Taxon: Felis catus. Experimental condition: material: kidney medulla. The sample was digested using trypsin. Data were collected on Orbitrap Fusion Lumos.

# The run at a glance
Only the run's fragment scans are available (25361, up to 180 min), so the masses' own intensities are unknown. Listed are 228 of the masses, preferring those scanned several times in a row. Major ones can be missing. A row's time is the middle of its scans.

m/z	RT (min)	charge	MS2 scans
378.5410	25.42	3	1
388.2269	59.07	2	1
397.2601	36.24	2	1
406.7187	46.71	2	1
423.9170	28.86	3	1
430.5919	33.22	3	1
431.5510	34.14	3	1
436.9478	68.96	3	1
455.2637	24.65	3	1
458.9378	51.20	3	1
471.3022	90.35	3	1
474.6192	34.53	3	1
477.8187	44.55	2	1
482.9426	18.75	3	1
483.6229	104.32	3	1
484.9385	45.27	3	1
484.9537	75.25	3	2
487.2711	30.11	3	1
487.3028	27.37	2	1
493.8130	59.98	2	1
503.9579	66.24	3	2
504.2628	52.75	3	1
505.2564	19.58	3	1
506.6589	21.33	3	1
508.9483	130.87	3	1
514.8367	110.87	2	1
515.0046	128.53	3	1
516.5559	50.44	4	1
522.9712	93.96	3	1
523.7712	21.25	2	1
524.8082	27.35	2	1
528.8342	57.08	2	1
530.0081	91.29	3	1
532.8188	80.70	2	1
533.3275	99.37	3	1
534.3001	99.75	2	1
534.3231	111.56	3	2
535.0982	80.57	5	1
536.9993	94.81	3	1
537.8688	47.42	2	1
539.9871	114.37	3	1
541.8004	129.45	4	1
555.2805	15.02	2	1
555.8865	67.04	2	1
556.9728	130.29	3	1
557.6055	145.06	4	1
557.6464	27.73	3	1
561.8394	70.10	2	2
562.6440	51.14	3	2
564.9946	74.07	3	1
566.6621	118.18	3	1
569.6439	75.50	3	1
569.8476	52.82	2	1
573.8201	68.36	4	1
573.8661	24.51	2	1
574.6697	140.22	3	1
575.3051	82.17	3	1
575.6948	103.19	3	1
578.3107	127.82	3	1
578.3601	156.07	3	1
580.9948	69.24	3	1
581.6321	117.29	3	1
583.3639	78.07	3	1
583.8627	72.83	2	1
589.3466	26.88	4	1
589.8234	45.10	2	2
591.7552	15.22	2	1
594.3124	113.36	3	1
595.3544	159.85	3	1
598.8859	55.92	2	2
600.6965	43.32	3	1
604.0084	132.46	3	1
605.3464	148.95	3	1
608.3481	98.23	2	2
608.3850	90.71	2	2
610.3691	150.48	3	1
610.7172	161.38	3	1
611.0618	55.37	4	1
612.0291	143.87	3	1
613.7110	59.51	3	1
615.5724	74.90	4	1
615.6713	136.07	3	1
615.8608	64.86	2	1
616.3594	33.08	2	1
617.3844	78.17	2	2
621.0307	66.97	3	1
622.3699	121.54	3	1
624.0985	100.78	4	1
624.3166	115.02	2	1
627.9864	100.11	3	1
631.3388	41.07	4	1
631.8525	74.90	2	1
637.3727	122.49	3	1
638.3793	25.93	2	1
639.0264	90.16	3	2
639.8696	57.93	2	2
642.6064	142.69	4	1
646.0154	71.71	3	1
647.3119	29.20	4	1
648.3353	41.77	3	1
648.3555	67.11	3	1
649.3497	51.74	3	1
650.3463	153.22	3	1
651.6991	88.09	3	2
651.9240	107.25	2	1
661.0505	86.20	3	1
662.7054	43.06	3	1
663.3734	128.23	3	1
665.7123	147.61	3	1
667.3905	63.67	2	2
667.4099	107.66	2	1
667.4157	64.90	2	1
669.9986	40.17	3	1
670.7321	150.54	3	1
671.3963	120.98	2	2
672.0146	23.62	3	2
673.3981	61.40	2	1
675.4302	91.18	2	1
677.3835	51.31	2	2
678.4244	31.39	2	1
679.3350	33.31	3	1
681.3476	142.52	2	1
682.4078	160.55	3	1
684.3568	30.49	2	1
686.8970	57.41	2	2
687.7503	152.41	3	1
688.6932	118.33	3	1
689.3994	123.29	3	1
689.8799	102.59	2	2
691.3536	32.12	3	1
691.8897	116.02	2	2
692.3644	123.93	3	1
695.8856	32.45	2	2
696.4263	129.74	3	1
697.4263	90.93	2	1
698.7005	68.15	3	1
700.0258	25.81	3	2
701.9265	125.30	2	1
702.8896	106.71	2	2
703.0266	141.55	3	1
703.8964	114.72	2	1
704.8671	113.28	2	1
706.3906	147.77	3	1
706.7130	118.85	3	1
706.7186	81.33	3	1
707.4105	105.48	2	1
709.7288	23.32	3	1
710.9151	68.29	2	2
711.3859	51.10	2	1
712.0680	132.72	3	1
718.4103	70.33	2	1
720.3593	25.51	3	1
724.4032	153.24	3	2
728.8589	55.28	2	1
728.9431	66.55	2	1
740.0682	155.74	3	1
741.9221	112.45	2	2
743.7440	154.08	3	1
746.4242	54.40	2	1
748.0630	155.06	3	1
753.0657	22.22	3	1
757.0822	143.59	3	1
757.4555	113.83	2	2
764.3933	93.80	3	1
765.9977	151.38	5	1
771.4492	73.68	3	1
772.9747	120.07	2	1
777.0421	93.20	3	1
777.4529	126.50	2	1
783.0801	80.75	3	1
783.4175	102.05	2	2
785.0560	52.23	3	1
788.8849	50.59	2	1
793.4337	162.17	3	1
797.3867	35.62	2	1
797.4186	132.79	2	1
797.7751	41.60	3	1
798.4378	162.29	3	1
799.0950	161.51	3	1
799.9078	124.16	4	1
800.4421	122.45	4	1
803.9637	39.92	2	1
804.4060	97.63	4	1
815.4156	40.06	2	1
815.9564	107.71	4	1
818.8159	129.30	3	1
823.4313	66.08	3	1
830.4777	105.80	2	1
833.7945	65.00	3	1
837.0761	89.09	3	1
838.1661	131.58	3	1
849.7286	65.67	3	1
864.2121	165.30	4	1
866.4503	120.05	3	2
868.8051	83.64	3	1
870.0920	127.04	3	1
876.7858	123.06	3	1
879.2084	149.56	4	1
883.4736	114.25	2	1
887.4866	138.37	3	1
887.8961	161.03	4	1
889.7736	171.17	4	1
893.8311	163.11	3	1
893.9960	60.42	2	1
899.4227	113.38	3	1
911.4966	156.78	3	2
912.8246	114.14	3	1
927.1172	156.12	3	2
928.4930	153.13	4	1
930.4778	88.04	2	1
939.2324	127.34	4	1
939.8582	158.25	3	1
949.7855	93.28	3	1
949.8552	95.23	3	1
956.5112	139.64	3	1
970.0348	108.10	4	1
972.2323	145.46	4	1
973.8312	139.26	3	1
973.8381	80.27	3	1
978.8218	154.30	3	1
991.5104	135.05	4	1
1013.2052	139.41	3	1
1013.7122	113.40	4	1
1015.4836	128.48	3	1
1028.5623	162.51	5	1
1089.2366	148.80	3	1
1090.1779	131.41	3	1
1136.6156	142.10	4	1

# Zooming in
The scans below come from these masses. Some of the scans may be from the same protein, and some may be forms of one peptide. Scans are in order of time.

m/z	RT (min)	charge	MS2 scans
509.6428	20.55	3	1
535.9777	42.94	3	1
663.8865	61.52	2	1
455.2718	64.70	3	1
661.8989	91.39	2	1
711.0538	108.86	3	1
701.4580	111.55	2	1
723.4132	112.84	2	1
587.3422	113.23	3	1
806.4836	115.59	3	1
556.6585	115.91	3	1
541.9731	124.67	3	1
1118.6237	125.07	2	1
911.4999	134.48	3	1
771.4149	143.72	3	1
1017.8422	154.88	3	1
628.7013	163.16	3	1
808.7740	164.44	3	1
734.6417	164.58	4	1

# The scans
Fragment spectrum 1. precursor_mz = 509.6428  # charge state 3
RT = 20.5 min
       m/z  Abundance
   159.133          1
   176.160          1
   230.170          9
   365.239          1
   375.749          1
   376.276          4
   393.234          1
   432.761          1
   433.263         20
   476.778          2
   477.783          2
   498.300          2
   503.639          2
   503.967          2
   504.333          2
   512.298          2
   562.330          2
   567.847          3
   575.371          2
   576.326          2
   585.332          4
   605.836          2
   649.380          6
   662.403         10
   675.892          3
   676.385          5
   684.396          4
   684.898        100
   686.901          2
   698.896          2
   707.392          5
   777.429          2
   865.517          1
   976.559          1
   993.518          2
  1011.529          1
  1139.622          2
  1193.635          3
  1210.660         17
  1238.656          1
Putative IDs:
- [+229.1629]-YK[+229.1629]DSAQK[+229.1629] (secure, 99%)
Source protein: Sodium/potassium-transporting ATPase subunit beta (ATP1B1, A0ABI7W9M3)
Explained peaks: 376.276 [y1]; 504.333 [y2]; 575.371 [y3]; 662.403 [y4]; 777.429 [y5]; 567.847 [y6++]; 393.234 [b1]; 375.749 [b2++]; 865.517 [b3]; 433.263 [b3++]; 476.778 [b4++]; 512.298 [b5++]; 576.326 [b6++]; 365.239 [a1]; 503.639 [parent-H2O+++]; 503.967 [parent-NH3+++]; 230.170 [cleaved tag]

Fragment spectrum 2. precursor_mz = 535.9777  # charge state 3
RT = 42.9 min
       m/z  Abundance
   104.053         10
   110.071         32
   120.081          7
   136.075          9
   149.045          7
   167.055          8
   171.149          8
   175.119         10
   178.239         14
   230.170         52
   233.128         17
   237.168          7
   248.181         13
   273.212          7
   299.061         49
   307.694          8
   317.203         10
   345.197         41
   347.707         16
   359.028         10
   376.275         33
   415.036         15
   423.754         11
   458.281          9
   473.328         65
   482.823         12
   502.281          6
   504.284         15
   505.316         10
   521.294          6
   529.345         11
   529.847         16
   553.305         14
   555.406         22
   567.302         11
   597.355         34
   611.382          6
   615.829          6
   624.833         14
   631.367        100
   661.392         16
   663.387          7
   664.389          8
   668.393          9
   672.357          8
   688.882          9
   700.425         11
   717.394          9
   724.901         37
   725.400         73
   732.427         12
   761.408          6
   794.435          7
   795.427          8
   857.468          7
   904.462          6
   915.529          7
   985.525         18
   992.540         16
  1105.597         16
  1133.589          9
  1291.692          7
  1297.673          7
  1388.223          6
Putative IDs:
- [+229.1629]-DIRPYAGMPK[+229.1629] (secure, 99%)
Source protein: Glycosyl hydrolase family 13 catalytic domain-containing protein (SLC3A1, A0ABI7XXP2)
Explained peaks: 376.275 [y1]; 473.328 [y2]; 237.168 [y2++]; 661.392 [y4]; 732.427 [y5]; 992.540 [y7]; 631.367 [y9++]; 345.197 [b1]; 458.281 [b2]; 307.694 [b3++]; 1133.589 [b8]; 567.302 [b8++]; 615.829 [b9++]; 597.355 [b3-NH3]; 347.707 [b4-NH3++]; 857.468 [b5-NH3]; 985.525 [b7-NH3]; 317.203 [a1]; 1105.597 [a8]; 104.053 [imm M]; 136.075 [imm Y]; 230.170 [cleaved tag]

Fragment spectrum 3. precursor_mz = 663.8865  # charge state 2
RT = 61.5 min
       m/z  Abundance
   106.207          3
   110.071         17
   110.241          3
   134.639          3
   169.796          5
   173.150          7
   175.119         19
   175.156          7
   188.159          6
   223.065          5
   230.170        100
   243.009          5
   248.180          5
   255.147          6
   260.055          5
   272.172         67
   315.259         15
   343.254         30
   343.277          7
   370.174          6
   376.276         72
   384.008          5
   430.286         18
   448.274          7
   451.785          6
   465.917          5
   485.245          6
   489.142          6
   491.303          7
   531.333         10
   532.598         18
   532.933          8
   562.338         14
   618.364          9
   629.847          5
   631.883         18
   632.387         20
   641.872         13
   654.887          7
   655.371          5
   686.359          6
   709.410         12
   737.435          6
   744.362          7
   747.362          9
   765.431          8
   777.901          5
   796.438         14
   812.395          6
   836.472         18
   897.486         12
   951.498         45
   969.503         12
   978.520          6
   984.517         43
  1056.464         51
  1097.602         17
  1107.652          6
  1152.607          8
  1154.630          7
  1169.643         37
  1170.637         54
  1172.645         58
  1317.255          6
Putative IDs:
- [+229.1629]-LSTSFADK[+229.1629] (secure, 98%)
Source protein: Glycosyl hydrolase family 13 catalytic domain-containing protein (SLC3A1, A0ABI7XXP2)
Explained peaks: 376.276 [y1]; 491.303 [y2]; 562.338 [y3]; 709.410 [y4]; 796.438 [y5]; 897.486 [y6]; 984.517 [y7]; 343.254 [b1]; 430.286 [b2]; 531.333 [b3]; 618.364 [b4]; 765.431 [b5]; 836.472 [b6]; 951.498 [b7]; 315.259 [a1]; 737.435 [a5]; 654.887 [parent-H2O++]; 655.371 [parent-NH3++]; 230.170 [cleaved tag]

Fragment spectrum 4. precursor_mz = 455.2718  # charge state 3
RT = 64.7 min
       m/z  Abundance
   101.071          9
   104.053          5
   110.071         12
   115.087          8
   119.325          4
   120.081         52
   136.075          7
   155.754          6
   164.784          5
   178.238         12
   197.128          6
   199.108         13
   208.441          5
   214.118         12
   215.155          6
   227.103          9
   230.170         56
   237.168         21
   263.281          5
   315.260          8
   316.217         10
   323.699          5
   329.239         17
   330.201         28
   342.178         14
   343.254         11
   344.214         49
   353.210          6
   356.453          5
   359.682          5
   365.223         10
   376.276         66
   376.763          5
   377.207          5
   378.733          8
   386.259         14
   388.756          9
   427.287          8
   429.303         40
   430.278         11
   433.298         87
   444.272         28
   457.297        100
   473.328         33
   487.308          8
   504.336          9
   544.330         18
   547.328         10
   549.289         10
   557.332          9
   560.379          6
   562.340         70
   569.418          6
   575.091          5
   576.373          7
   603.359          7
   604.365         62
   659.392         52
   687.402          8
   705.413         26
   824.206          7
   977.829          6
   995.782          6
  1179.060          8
Putative IDs:
- [+229.1629]-NIFTPEGK[+229.1629] (secure, 99%)
Source protein: Solute carrier family 25 member 20 (SLC25A20, A0ABI8AT07)
Explained peaks: 376.276 [y1]; 433.298 [y2]; 562.340 [y3]; 659.392 [y4]; 330.201 [y4++]; 344.214 [b1]; 457.297 [b2]; 604.365 [b3]; 705.413 [b4]; 544.330 [y3-H2O]; 687.402 [b4-H2O]; 316.217 [a1]; 429.303 [a2]; 576.373 [a3]; 199.108 [internal TP]; 227.103 [internal PE]; 120.081 [imm F]; 230.170 [cleaved tag]

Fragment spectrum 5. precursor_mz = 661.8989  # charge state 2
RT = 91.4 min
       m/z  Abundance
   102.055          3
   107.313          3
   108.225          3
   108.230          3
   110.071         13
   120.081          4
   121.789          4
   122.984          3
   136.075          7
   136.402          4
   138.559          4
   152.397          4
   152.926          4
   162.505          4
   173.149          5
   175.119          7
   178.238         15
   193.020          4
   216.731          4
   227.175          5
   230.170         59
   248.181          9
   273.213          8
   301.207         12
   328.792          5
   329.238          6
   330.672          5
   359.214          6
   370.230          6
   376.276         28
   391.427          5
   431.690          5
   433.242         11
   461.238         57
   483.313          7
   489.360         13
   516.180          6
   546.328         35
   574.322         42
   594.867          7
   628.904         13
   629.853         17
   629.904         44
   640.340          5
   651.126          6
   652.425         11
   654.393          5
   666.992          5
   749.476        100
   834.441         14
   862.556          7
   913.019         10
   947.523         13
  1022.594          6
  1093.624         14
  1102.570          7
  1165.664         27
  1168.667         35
Putative IDs:
- [+229.1629]-AC[+57.0215]IPYLK[+229.1629] (secure, 99%)
Source protein: Hydroxysteroid dehydrogenase-like protein 2 (HSDL2, A0ABI7WY11)
Explained peaks: 376.276 [y1]; 489.360 [y2]; 652.425 [y3]; 749.476 [y4]; 862.556 [y5]; 1022.594 [y6]; 301.207 [b1]; 461.238 [b2]; 574.322 [b3]; 834.441 [b5]; 947.523 [b6]; 273.213 [a1]; 433.242 [a2]; 546.328 [a3]; 136.075 [imm Y]; 230.170 [cleaved tag]

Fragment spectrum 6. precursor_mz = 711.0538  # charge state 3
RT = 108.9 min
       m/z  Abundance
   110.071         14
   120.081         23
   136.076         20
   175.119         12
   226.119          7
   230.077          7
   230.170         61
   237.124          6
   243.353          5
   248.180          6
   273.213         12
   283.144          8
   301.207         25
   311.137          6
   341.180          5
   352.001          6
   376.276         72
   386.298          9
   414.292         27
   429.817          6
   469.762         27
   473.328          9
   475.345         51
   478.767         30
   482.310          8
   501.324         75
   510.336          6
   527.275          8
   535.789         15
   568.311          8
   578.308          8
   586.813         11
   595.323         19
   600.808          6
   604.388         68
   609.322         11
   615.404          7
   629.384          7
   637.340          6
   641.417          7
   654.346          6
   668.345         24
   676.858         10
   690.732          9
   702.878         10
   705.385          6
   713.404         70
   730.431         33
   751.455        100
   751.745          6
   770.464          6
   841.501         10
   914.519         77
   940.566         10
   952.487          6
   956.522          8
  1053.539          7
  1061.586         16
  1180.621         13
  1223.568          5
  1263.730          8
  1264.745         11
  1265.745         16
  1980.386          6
Putative IDs:
- AISPDK[+229.1629]DNFYFEVK[+229.1629] (secure, 99%)
Source protein: proton-translocating NAD(P)(+) transhydrogenase (NNT, A0ABI7ZK95)
Explained peaks: 376.276 [y1]; 475.345 [y2]; 604.388 [y3]; 751.455 [y4]; 914.519 [y5]; 1061.586 [y6]; 841.501 [b6]; 956.522 [b7]; 478.767 [b7++]; 535.789 [b8++]; 609.322 [b9++]; 469.762 [b7-H2O++]; 1053.539 [b8-NH3]; 527.275 [b8-NH3++]; 600.808 [b9-NH3++]; 705.385 [parent-NH3+++]; 230.077 [internal DN]; 283.144 [internal FY-CO]; 311.137 [internal FY]; 120.081 [imm F]; 136.076 [imm Y]; 230.170 [cleaved tag]

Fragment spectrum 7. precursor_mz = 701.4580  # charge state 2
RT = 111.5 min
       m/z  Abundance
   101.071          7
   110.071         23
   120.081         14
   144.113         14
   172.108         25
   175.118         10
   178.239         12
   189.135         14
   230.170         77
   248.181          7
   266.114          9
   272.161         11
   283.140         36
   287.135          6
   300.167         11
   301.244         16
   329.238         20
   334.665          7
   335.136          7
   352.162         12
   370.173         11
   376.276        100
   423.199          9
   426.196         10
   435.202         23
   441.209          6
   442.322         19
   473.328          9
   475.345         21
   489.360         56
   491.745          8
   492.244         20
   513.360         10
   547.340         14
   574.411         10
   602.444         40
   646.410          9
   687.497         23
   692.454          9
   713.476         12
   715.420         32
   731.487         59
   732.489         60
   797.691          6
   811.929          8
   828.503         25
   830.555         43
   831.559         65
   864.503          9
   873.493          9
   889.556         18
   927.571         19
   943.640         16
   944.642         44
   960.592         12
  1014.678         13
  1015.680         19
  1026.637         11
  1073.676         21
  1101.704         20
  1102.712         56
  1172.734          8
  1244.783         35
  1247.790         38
Putative IDs:
- [+229.1629]-VLASDLVVK[+229.1629] (secure, 99%)
Source protein: proton-translocating NAD(P)(+) transhydrogenase (NNT, A0ABI7ZK95)
Explained peaks: 376.276 [y1]; 475.345 [y2]; 574.411 [y3]; 687.497 [y4]; 889.556 [y6]; 960.592 [y7]; 1073.676 [y8]; 329.238 [b1]; 442.322 [b2]; 513.360 [b3]; 715.420 [b5]; 828.503 [b6]; 927.571 [b7]; 1026.637 [b8]; 301.244 [a1]; 692.454 [parent-H2O++]; 272.161 [internal LAS]; 230.170 [cleaved tag]

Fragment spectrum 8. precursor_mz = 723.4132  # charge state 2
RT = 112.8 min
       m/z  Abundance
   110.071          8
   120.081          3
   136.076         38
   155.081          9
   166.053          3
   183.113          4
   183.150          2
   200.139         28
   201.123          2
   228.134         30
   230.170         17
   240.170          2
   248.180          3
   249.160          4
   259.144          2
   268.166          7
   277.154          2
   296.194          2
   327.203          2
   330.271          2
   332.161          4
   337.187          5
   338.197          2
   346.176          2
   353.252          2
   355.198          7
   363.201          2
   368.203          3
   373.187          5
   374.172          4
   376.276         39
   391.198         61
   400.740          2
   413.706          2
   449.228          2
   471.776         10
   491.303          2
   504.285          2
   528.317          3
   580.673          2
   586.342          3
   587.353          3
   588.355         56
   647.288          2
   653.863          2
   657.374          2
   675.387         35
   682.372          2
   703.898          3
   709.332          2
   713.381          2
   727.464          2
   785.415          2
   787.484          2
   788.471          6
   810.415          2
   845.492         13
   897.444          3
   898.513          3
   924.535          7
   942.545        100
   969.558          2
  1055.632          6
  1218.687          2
Putative IDs:
- NLYLPGLSPDK[+229.1629] (secure, 99%)
Source protein: Secreted phosphoprotein 24 (SPP2, A0ABI8A913)
Explained peaks: 376.276 [y1]; 491.303 [y2]; 588.355 [y3]; 675.387 [y4]; 788.471 [y5]; 845.492 [y6]; 942.545 [y7]; 471.776 [y7++]; 1055.632 [y8]; 528.317 [y8++]; 1218.687 [y9]; 228.134 [b2]; 391.198 [b3]; 504.285 [b4]; 657.374 [y4-H2O]; 924.535 [y7-H2O]; 373.187 [b3-H2O]; 374.172 [b3-NH3]; 200.139 [a2]; 363.201 [a3]; 155.081 [internal PG]; 183.113 [internal LS-H2O]; 201.123 [internal LS]; 249.160 [internal LY-CO]; 268.166 [internal LPG]; 277.154 [internal LY]; 355.198 [internal PGLS]; 136.076 [imm Y]; 230.170 [cleaved tag]

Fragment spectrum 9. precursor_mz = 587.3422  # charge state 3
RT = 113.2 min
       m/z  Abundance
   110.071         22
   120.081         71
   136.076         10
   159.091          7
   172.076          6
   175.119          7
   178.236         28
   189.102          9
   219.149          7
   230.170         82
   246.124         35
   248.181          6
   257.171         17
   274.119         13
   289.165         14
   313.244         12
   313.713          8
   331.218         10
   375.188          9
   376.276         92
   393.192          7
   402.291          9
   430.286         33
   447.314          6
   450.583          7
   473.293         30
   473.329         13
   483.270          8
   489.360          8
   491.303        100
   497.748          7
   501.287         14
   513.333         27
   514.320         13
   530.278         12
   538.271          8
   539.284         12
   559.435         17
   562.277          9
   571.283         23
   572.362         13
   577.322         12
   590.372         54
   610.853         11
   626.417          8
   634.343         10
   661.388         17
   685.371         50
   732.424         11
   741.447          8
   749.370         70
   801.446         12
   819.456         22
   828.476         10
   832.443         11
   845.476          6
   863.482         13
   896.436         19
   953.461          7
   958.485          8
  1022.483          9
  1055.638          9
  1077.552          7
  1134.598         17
Putative IDs:
- [+229.1629]-LGNFASLSDLHK[+229.1629] (secure, 99%)
Source protein: Acyl-coenzyme A diphosphatase NUDT19 (NUDT19, A0ABI7W7I0)
Explained peaks: 376.276 [y1]; 513.333 [y2]; 257.171 [y2++]; 626.417 [y3]; 313.713 [y3++]; 741.447 [y4]; 828.476 [y5]; 514.320 [b3]; 661.388 [b4]; 732.424 [b5]; 819.456 [b6]; 1134.598 [b9]; 801.446 [b6-H2O]; 110.071 [imm H]; 120.081 [imm F]; 230.170 [cleaved tag]

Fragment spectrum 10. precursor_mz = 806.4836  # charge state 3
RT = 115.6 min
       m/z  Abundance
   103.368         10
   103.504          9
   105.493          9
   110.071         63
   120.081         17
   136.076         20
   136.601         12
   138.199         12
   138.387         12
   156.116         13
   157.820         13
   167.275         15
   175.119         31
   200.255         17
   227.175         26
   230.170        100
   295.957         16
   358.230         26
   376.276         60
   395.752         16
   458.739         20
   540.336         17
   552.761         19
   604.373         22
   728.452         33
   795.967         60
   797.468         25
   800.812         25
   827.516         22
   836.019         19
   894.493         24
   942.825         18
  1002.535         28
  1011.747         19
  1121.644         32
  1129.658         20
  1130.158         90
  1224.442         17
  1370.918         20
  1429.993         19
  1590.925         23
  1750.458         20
Putative IDs:
- [+229.1629]-QLTVGVPK[+229.1629]EIFQNEK[+229.1629] (probable, 90%)
Source protein: proton-translocating NAD(P)(+) transhydrogenase (NNT, A0ABI7ZK95)
Explained peaks: 376.276 [y1]; 894.493 [y5]; 1590.925 [y9]; 795.967 [y9++]; 358.230 [b1]; 728.452 [b5]; 827.516 [b6]; 836.019 [b11++]; 800.812 [parent-NH3+++]; 120.081 [imm F]; 230.170 [cleaved tag]

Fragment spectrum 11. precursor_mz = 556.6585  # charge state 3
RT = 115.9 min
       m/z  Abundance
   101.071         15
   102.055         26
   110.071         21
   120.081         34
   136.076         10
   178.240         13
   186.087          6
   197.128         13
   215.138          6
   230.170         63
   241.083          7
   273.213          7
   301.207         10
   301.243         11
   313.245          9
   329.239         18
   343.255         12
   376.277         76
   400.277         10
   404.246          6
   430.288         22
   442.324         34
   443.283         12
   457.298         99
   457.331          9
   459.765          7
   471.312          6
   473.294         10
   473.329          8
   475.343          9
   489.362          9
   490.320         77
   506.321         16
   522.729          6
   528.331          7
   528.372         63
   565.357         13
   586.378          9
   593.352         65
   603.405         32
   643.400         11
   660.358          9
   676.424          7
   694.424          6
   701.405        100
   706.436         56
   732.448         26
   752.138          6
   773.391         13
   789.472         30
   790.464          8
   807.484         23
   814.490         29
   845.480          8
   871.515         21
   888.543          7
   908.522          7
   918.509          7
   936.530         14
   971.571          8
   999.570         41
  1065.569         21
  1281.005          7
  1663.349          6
Putative IDs:
- [+229.1629]-VTYLTEELNK[+229.1629] (secure, 99%)
Source protein: Early endosome antigen 1 (EEA1, A0ABI7XHW7)
Explained peaks: 376.277 [y1]; 490.320 [y2]; 603.405 [y3]; 732.448 [y4]; 329.239 [b1]; 430.288 [b2]; 593.352 [b3]; 706.436 [b4]; 807.484 [b5]; 936.530 [b6]; 1065.569 [b7]; 473.294 [y2-NH3]; 586.378 [y3-NH3]; 789.472 [b5-H2O]; 918.509 [b6-H2O]; 301.243 [a1]; 565.357 [a3]; 102.055 [imm E]; 136.076 [imm Y]; 230.170 [cleaved tag]

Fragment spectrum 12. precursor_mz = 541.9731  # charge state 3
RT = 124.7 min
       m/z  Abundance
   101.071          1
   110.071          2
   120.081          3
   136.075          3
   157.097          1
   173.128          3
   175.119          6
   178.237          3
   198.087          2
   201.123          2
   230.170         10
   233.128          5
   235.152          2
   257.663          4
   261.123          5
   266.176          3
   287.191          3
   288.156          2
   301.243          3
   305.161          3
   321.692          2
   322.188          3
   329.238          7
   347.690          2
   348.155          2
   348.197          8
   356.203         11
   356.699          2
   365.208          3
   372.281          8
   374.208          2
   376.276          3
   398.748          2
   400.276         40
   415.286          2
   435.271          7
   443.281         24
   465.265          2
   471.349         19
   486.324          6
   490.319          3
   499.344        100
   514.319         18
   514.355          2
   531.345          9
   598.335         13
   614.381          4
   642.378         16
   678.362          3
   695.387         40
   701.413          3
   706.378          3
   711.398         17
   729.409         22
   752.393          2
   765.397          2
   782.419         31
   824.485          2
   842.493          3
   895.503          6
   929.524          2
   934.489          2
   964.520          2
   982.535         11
Putative IDs:
- [+229.1629]-VNAQSLSPYLFR (secure, 99%)
Source protein: Secreted phosphoprotein 24 (SPP2, A0ABI8A913)
Explained peaks: 175.119 [y1]; 322.188 [y2]; 435.271 [y3]; 598.335 [y4]; 695.387 [y5]; 348.197 [y5++]; 782.419 [y6]; 895.503 [y7]; 982.535 [y8]; 329.238 [b1]; 443.281 [b2]; 514.319 [b3]; 642.378 [b4]; 729.409 [b5]; 842.493 [b6]; 929.524 [b7]; 305.161 [y2-NH3]; 678.362 [y5-NH3]; 765.397 [y6-NH3]; 964.520 [y8-H2O]; 711.398 [b5-H2O]; 824.485 [b6-H2O]; 301.243 [a1]; 415.286 [a2]; 486.324 [a3]; 614.381 [a4]; 701.413 [a5]; 173.128 [internal SL-CO]; 201.123 [internal SL]; 233.128 [internal PY-CO]; 261.123 [internal PY]; 288.156 [internal SLS]; 348.155 [internal SPY]; 374.208 [internal PYL]; 101.071 [imm Q]; 120.081 [imm F]; 136.075 [imm Y]; 230.170 [cleaved tag]

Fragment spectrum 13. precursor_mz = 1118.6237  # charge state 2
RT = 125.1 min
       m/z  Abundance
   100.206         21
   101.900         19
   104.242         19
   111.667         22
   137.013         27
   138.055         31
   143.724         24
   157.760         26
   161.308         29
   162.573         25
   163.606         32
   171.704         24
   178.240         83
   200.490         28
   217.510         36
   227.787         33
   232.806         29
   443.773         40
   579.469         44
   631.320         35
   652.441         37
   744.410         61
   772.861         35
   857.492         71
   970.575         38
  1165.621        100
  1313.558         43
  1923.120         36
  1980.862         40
Putative IDs:
- [+229.1629]-EANSIIITPGYGLC[+57.0215]AAK[+229.1629] (probable, 90%)
Source protein: proton-translocating NAD(P)(+) transhydrogenase (NNT, A0ABI7ZK95)
Explained peaks: 1165.621 [y9]; 631.320 [b4]; 744.410 [b5]; 857.492 [b6]; 970.575 [b7]

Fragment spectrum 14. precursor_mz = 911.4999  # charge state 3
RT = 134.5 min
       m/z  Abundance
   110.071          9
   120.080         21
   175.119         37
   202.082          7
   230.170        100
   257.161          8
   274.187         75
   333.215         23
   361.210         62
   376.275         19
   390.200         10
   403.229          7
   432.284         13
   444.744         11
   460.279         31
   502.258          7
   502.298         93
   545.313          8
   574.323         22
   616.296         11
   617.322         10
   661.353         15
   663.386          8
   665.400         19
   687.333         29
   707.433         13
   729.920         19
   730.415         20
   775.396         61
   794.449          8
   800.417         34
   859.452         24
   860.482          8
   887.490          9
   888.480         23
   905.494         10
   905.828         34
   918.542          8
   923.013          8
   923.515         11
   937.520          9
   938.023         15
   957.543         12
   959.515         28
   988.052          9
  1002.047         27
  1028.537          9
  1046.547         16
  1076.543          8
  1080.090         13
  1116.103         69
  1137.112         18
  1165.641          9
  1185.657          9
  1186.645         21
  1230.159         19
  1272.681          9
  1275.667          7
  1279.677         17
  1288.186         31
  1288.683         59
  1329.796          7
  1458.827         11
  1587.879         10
Putative IDs:
- [+229.1629]-MVNSNLASVEELK[+229.1629]EIDVEVR (secure, 99%)
Source protein: Pyruvate dehydrogenase E1 component subunit alpha (PDHA1, A0ABI7VXP2)
Explained peaks: 175.119 [y1]; 274.187 [y2]; 403.229 [y3]; 502.298 [y4]; 617.322 [y5]; 730.415 [y6]; 859.452 [y7]; 1329.796 [y9]; 665.400 [y9++]; 1458.827 [y10]; 729.920 [y10++]; 1587.879 [y11]; 794.449 [y11++]; 887.490 [y13++]; 923.013 [y14++]; 1080.090 [y17++]; 1137.112 [y18++]; 1186.645 [y19++]; 361.210 [b1]; 460.279 [b2]; 574.323 [b3]; 661.353 [b4]; 775.396 [b5]; 888.480 [b6]; 959.515 [b7]; 1046.547 [b8]; 937.520 [b13++]; 1002.047 [b14++]; 1116.103 [b16++]; 1165.641 [b17++]; 1230.159 [b18++]; 257.161 [y2-NH3]; 1028.537 [b8-H2O]; 333.215 [a1]; 432.284 [a2]; 860.482 [a6]; 905.494 [parent-H2O+++]; 905.828 [parent-NH3+++]; 202.082 [internal NS]; 230.170 [cleaved tag]; 923.515 [y14++ M+1]; 938.023 [b13++ M+1]

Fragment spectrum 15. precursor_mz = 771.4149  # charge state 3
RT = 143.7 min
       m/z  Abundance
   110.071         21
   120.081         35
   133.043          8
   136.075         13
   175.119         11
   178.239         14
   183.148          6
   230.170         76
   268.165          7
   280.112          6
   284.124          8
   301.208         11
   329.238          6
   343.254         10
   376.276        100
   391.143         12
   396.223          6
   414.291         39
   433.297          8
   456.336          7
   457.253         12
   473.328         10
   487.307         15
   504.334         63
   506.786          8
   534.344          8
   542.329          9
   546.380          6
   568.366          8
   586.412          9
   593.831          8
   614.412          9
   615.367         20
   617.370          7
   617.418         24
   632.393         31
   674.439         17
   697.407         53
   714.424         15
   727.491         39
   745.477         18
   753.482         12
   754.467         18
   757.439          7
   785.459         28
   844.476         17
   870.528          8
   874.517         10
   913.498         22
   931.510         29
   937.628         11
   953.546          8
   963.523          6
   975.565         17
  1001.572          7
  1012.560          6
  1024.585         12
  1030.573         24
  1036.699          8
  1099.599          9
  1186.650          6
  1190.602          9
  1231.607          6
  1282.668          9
Putative IDs:
- [+229.1629]-ALPGEFSVC[+57.0215]FTELQQK[+229.1629] (secure, 99%)
Source protein: 2'-5' oligoadenylate synthase (OAS2, A0ABI7Y4I1)
Explained peaks: 376.276 [y1]; 504.334 [y2]; 632.393 [y3]; 745.477 [y4]; 874.517 [y5]; 975.565 [y6]; 1282.668 [y8]; 301.208 [b1]; 414.291 [b2]; 568.366 [b4]; 697.407 [b5]; 844.476 [b6]; 931.510 [b7]; 1030.573 [b8]; 1190.602 [b9]; 487.307 [y2-NH3]; 615.367 [y3-NH3]; 913.498 [b7-H2O]; 1012.560 [b8-H2O]; 268.165 [internal LPG]; 284.124 [internal PGE]; 120.081 [imm F]; 133.043 [imm C(cam)]; 230.170 [cleaved tag]

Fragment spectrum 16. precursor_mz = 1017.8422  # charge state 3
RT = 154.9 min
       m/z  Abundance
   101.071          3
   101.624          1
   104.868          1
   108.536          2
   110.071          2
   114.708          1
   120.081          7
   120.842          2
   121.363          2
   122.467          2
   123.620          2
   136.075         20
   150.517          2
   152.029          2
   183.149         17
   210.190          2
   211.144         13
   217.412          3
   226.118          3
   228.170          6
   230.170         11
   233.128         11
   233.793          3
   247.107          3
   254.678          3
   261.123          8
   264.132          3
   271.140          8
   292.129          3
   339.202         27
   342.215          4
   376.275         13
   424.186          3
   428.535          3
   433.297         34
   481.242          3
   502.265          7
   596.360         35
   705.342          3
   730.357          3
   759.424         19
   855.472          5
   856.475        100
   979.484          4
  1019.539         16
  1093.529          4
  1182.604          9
Putative IDs:
- VGNVEYFGLGGYAGFPLQYYPYYGK[+229.1629] (probable, 90%)
Source protein: Sodium/potassium-transporting ATPase subunit beta (ATP1B1, A0ABI7W9M3)
Explained peaks: 376.275 [y1]; 433.297 [y2]; 596.360 [y3]; 759.424 [y4]; 856.475 [y5]; 1019.539 [y6]; 1182.604 [y7]; 271.140 [b3]; 979.484 [b9]; 1093.529 [b11]; 481.242 [b5-H2O]; 183.149 [internal PL-CO]; 211.144 [internal PL]; 233.128 [internal YP-CO]; 261.123 [internal YP]; 264.132 [internal QY-CO]; 292.129 [internal QY]; 339.202 [internal PLQ]; 424.186 [internal YYP]; 502.265 [internal PLQY]; 101.071 [imm Q]; 120.081 [imm F]; 136.075 [imm Y]; 230.170 [cleaved tag]

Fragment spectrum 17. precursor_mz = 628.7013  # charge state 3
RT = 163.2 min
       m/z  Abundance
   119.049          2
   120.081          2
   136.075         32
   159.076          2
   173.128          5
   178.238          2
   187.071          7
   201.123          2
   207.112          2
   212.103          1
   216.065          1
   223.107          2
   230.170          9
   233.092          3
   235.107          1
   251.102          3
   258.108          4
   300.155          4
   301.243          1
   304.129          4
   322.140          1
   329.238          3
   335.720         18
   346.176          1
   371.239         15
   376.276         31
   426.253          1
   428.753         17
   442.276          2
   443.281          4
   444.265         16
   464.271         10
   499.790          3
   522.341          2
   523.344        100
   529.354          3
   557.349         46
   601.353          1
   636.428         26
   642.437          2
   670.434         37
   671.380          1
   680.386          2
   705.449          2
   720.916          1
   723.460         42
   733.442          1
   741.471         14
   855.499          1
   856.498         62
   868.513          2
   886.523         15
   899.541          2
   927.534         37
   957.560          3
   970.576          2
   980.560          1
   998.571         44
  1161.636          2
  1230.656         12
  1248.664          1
Putative IDs:
- [+229.1629]-VDIIADAAYSIFK[+229.1629] (secure, 99%)
Source protein: Hydroxysteroid dehydrogenase-like protein 2 (HSDL2, A0ABI7WY11)
Explained peaks: 376.276 [y1]; 523.344 [y2]; 636.428 [y3]; 723.460 [y4]; 886.523 [y5]; 957.560 [y6]; 720.916 [y11++]; 329.238 [b1]; 444.265 [b2]; 557.349 [b3]; 670.434 [b4]; 741.471 [b5]; 856.498 [b6]; 927.534 [b7]; 998.571 [b8]; 1161.636 [b9]; 1248.664 [b10]; 705.449 [y4-H2O]; 868.513 [y5-H2O]; 426.253 [b2-H2O]; 980.560 [b8-H2O]; 1230.656 [b10-H2O]; 301.243 [a1]; 529.354 [a3]; 642.437 [a4]; 899.541 [a7]; 970.576 [a8]; 159.076 [internal AD-CO]; 173.128 [internal SI-CO]; 187.071 [internal AD]; 201.123 [internal SI]; 207.112 [internal AY-CO]; 223.107 [internal YS-CO]; 233.092 [internal YS-H2O]; 235.107 [internal AY]; 251.102 [internal YS]; 258.108 [internal ADA]; 300.155 [internal IAD]; 304.129 [internal AYS-H2O]; 322.140 [internal AYS]; 120.081 [imm F]; 136.075 [imm Y]; 230.170 [cleaved tag]

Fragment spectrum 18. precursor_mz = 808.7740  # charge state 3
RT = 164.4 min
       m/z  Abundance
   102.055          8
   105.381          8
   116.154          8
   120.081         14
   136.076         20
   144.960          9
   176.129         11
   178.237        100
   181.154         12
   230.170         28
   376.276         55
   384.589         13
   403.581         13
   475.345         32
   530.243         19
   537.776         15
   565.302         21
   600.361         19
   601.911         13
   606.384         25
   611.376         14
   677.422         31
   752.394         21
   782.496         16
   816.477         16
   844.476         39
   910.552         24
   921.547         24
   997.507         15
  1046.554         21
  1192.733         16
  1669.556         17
Putative IDs:
- [+229.1629]-QELPFMATENIIMAMVK[+229.1629] (secure, 99%)
Source protein: Adenylosuccinate lyase (ADSL, A0ABI8ADP7)
Explained peaks: 376.276 [y1]; 475.345 [y2]; 606.384 [y3]; 677.422 [y4]; 921.547 [y6]; 600.361 [b3]; 844.476 [b5]; 1046.554 [b7]; 816.477 [a5]; 102.055 [imm E]; 120.081 [imm F]; 230.170 [cleaved tag]

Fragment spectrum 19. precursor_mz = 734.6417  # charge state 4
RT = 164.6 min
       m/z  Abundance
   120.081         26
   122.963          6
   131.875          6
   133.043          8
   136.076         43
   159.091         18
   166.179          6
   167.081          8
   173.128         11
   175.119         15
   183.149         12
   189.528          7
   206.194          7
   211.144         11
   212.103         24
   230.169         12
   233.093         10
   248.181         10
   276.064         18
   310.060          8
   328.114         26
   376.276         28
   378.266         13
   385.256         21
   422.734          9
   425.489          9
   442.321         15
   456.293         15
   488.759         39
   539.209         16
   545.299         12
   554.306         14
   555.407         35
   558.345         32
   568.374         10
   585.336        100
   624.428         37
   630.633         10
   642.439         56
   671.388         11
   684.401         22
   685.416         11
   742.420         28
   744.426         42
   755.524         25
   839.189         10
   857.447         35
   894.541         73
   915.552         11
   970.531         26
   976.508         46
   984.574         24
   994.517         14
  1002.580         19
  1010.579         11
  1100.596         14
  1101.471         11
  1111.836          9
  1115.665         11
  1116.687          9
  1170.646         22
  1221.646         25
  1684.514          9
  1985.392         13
Putative IDs:
- [+229.1629]-VLLSIC[+57.0215]SLLC[+57.0215]DPNPDDPLVPEIAR (secure, 99%)
Source protein: Ubiquitin conjugating enzyme E2 D2 (UBE2D2, A0ABI7ZQG8)
Explained peaks: 175.119 [y1]; 585.336 [y5]; 684.401 [y6]; 894.541 [y8]; 1221.646 [y11]; 442.321 [b2]; 555.407 [b3]; 642.439 [b4]; 755.524 [b5]; 915.552 [b6]; 1002.580 [b7]; 1115.665 [b8]; 624.428 [b4-H2O]; 984.574 [b7-H2O]; 328.114 [internal PDD]; 539.209 [internal PNPDD]; 133.043 [imm C(cam)]; 230.169 [cleaved tag]

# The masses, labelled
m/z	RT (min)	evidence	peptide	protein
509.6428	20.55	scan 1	[+229.1629]-YK[+229.1629]DSAQK[+229.1629]	ATP1B1
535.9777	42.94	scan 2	[+229.1629]-DIRPYAGMPK[+229.1629]	SLC3A1
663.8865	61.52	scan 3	[+229.1629]-LSTSFADK[+229.1629]	SLC3A1
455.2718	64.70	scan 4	[+229.1629]-NIFTPEGK[+229.1629]	SLC25A20
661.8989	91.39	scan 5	[+229.1629]-AC[+57.0215]IPYLK[+229.1629]	HSDL2
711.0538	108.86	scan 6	AISPDK[+229.1629]DNFYFEVK[+229.1629]	NNT
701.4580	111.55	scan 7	[+229.1629]-VLASDLVVK[+229.1629]	NNT
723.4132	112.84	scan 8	NLYLPGLSPDK[+229.1629]	SPP2
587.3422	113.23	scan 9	[+229.1629]-LGNFASLSDLHK[+229.1629]	NUDT19
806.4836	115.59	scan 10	[+229.1629]-QLTVGVPK[+229.1629]EIFQNEK[+229.1629]	NNT
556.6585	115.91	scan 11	[+229.1629]-VTYLTEELNK[+229.1629]	EEA1
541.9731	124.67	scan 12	[+229.1629]-VNAQSLSPYLFR	SPP2
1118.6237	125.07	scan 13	[+229.1629]-EANSIIITPGYGLC[+57.0215]AAK[+229.1629]	NNT
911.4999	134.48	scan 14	[+229.1629]-MVNSNLASVEELK[+229.1629]EIDVEVR	PDHA1
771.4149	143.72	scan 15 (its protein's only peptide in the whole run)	[+229.1629]-ALPGEFSVC[+57.0215]FTELQQK[+229.1629]	OAS2 (rests on one peptide)
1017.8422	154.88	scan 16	VGNVEYFGLGGYAGFPLQYYPYYGK[+229.1629]	ATP1B1
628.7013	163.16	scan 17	[+229.1629]-VDIIADAAYSIFK[+229.1629]	HSDL2
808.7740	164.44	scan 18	[+229.1629]-QELPFMATENIIMAMVK[+229.1629]	ADSL
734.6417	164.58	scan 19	[+229.1629]-VLLSIC[+57.0215]SLLC[+57.0215]DPNPDDPLVPEIAR	UBE2D2

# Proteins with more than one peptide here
- Scans 1 and 16: 2 peptides of Sodium/potassium-transporting ATPase subunit beta (ATP1B1, A0ABI7W9M3). These scans cover residues 112-118 and 224-248 of its 303 residues.
- Scans 2 and 3: 2 peptides of Glycosyl hydrolase family 13 catalytic domain-containing protein (SLC3A1, A0ABI7XXP2). These scans cover residues 57-66 and 618-625 of its 681 residues.
- Scans 5 and 17: 2 peptides of Hydroxysteroid dehydrogenase-like protein 2 (HSDL2, A0ABI7WY11). These scans cover residues 135-141 and 221-233 of its 418 residues.
- Scans 6, 7, 10 and 13: 4 peptides of proton-translocating NAD(P)(+) transhydrogenase (NNT, A0ABI7ZK95). These scans cover residues 58-72, 121-129, 400-413 and 925-941 of its 1088 residues.
- Scans 8 and 12: 2 peptides of Secreted phosphoprotein 24 (SPP2, A0ABI8A913). These scans cover residues 85-96 and 195-205 of its 243 residues.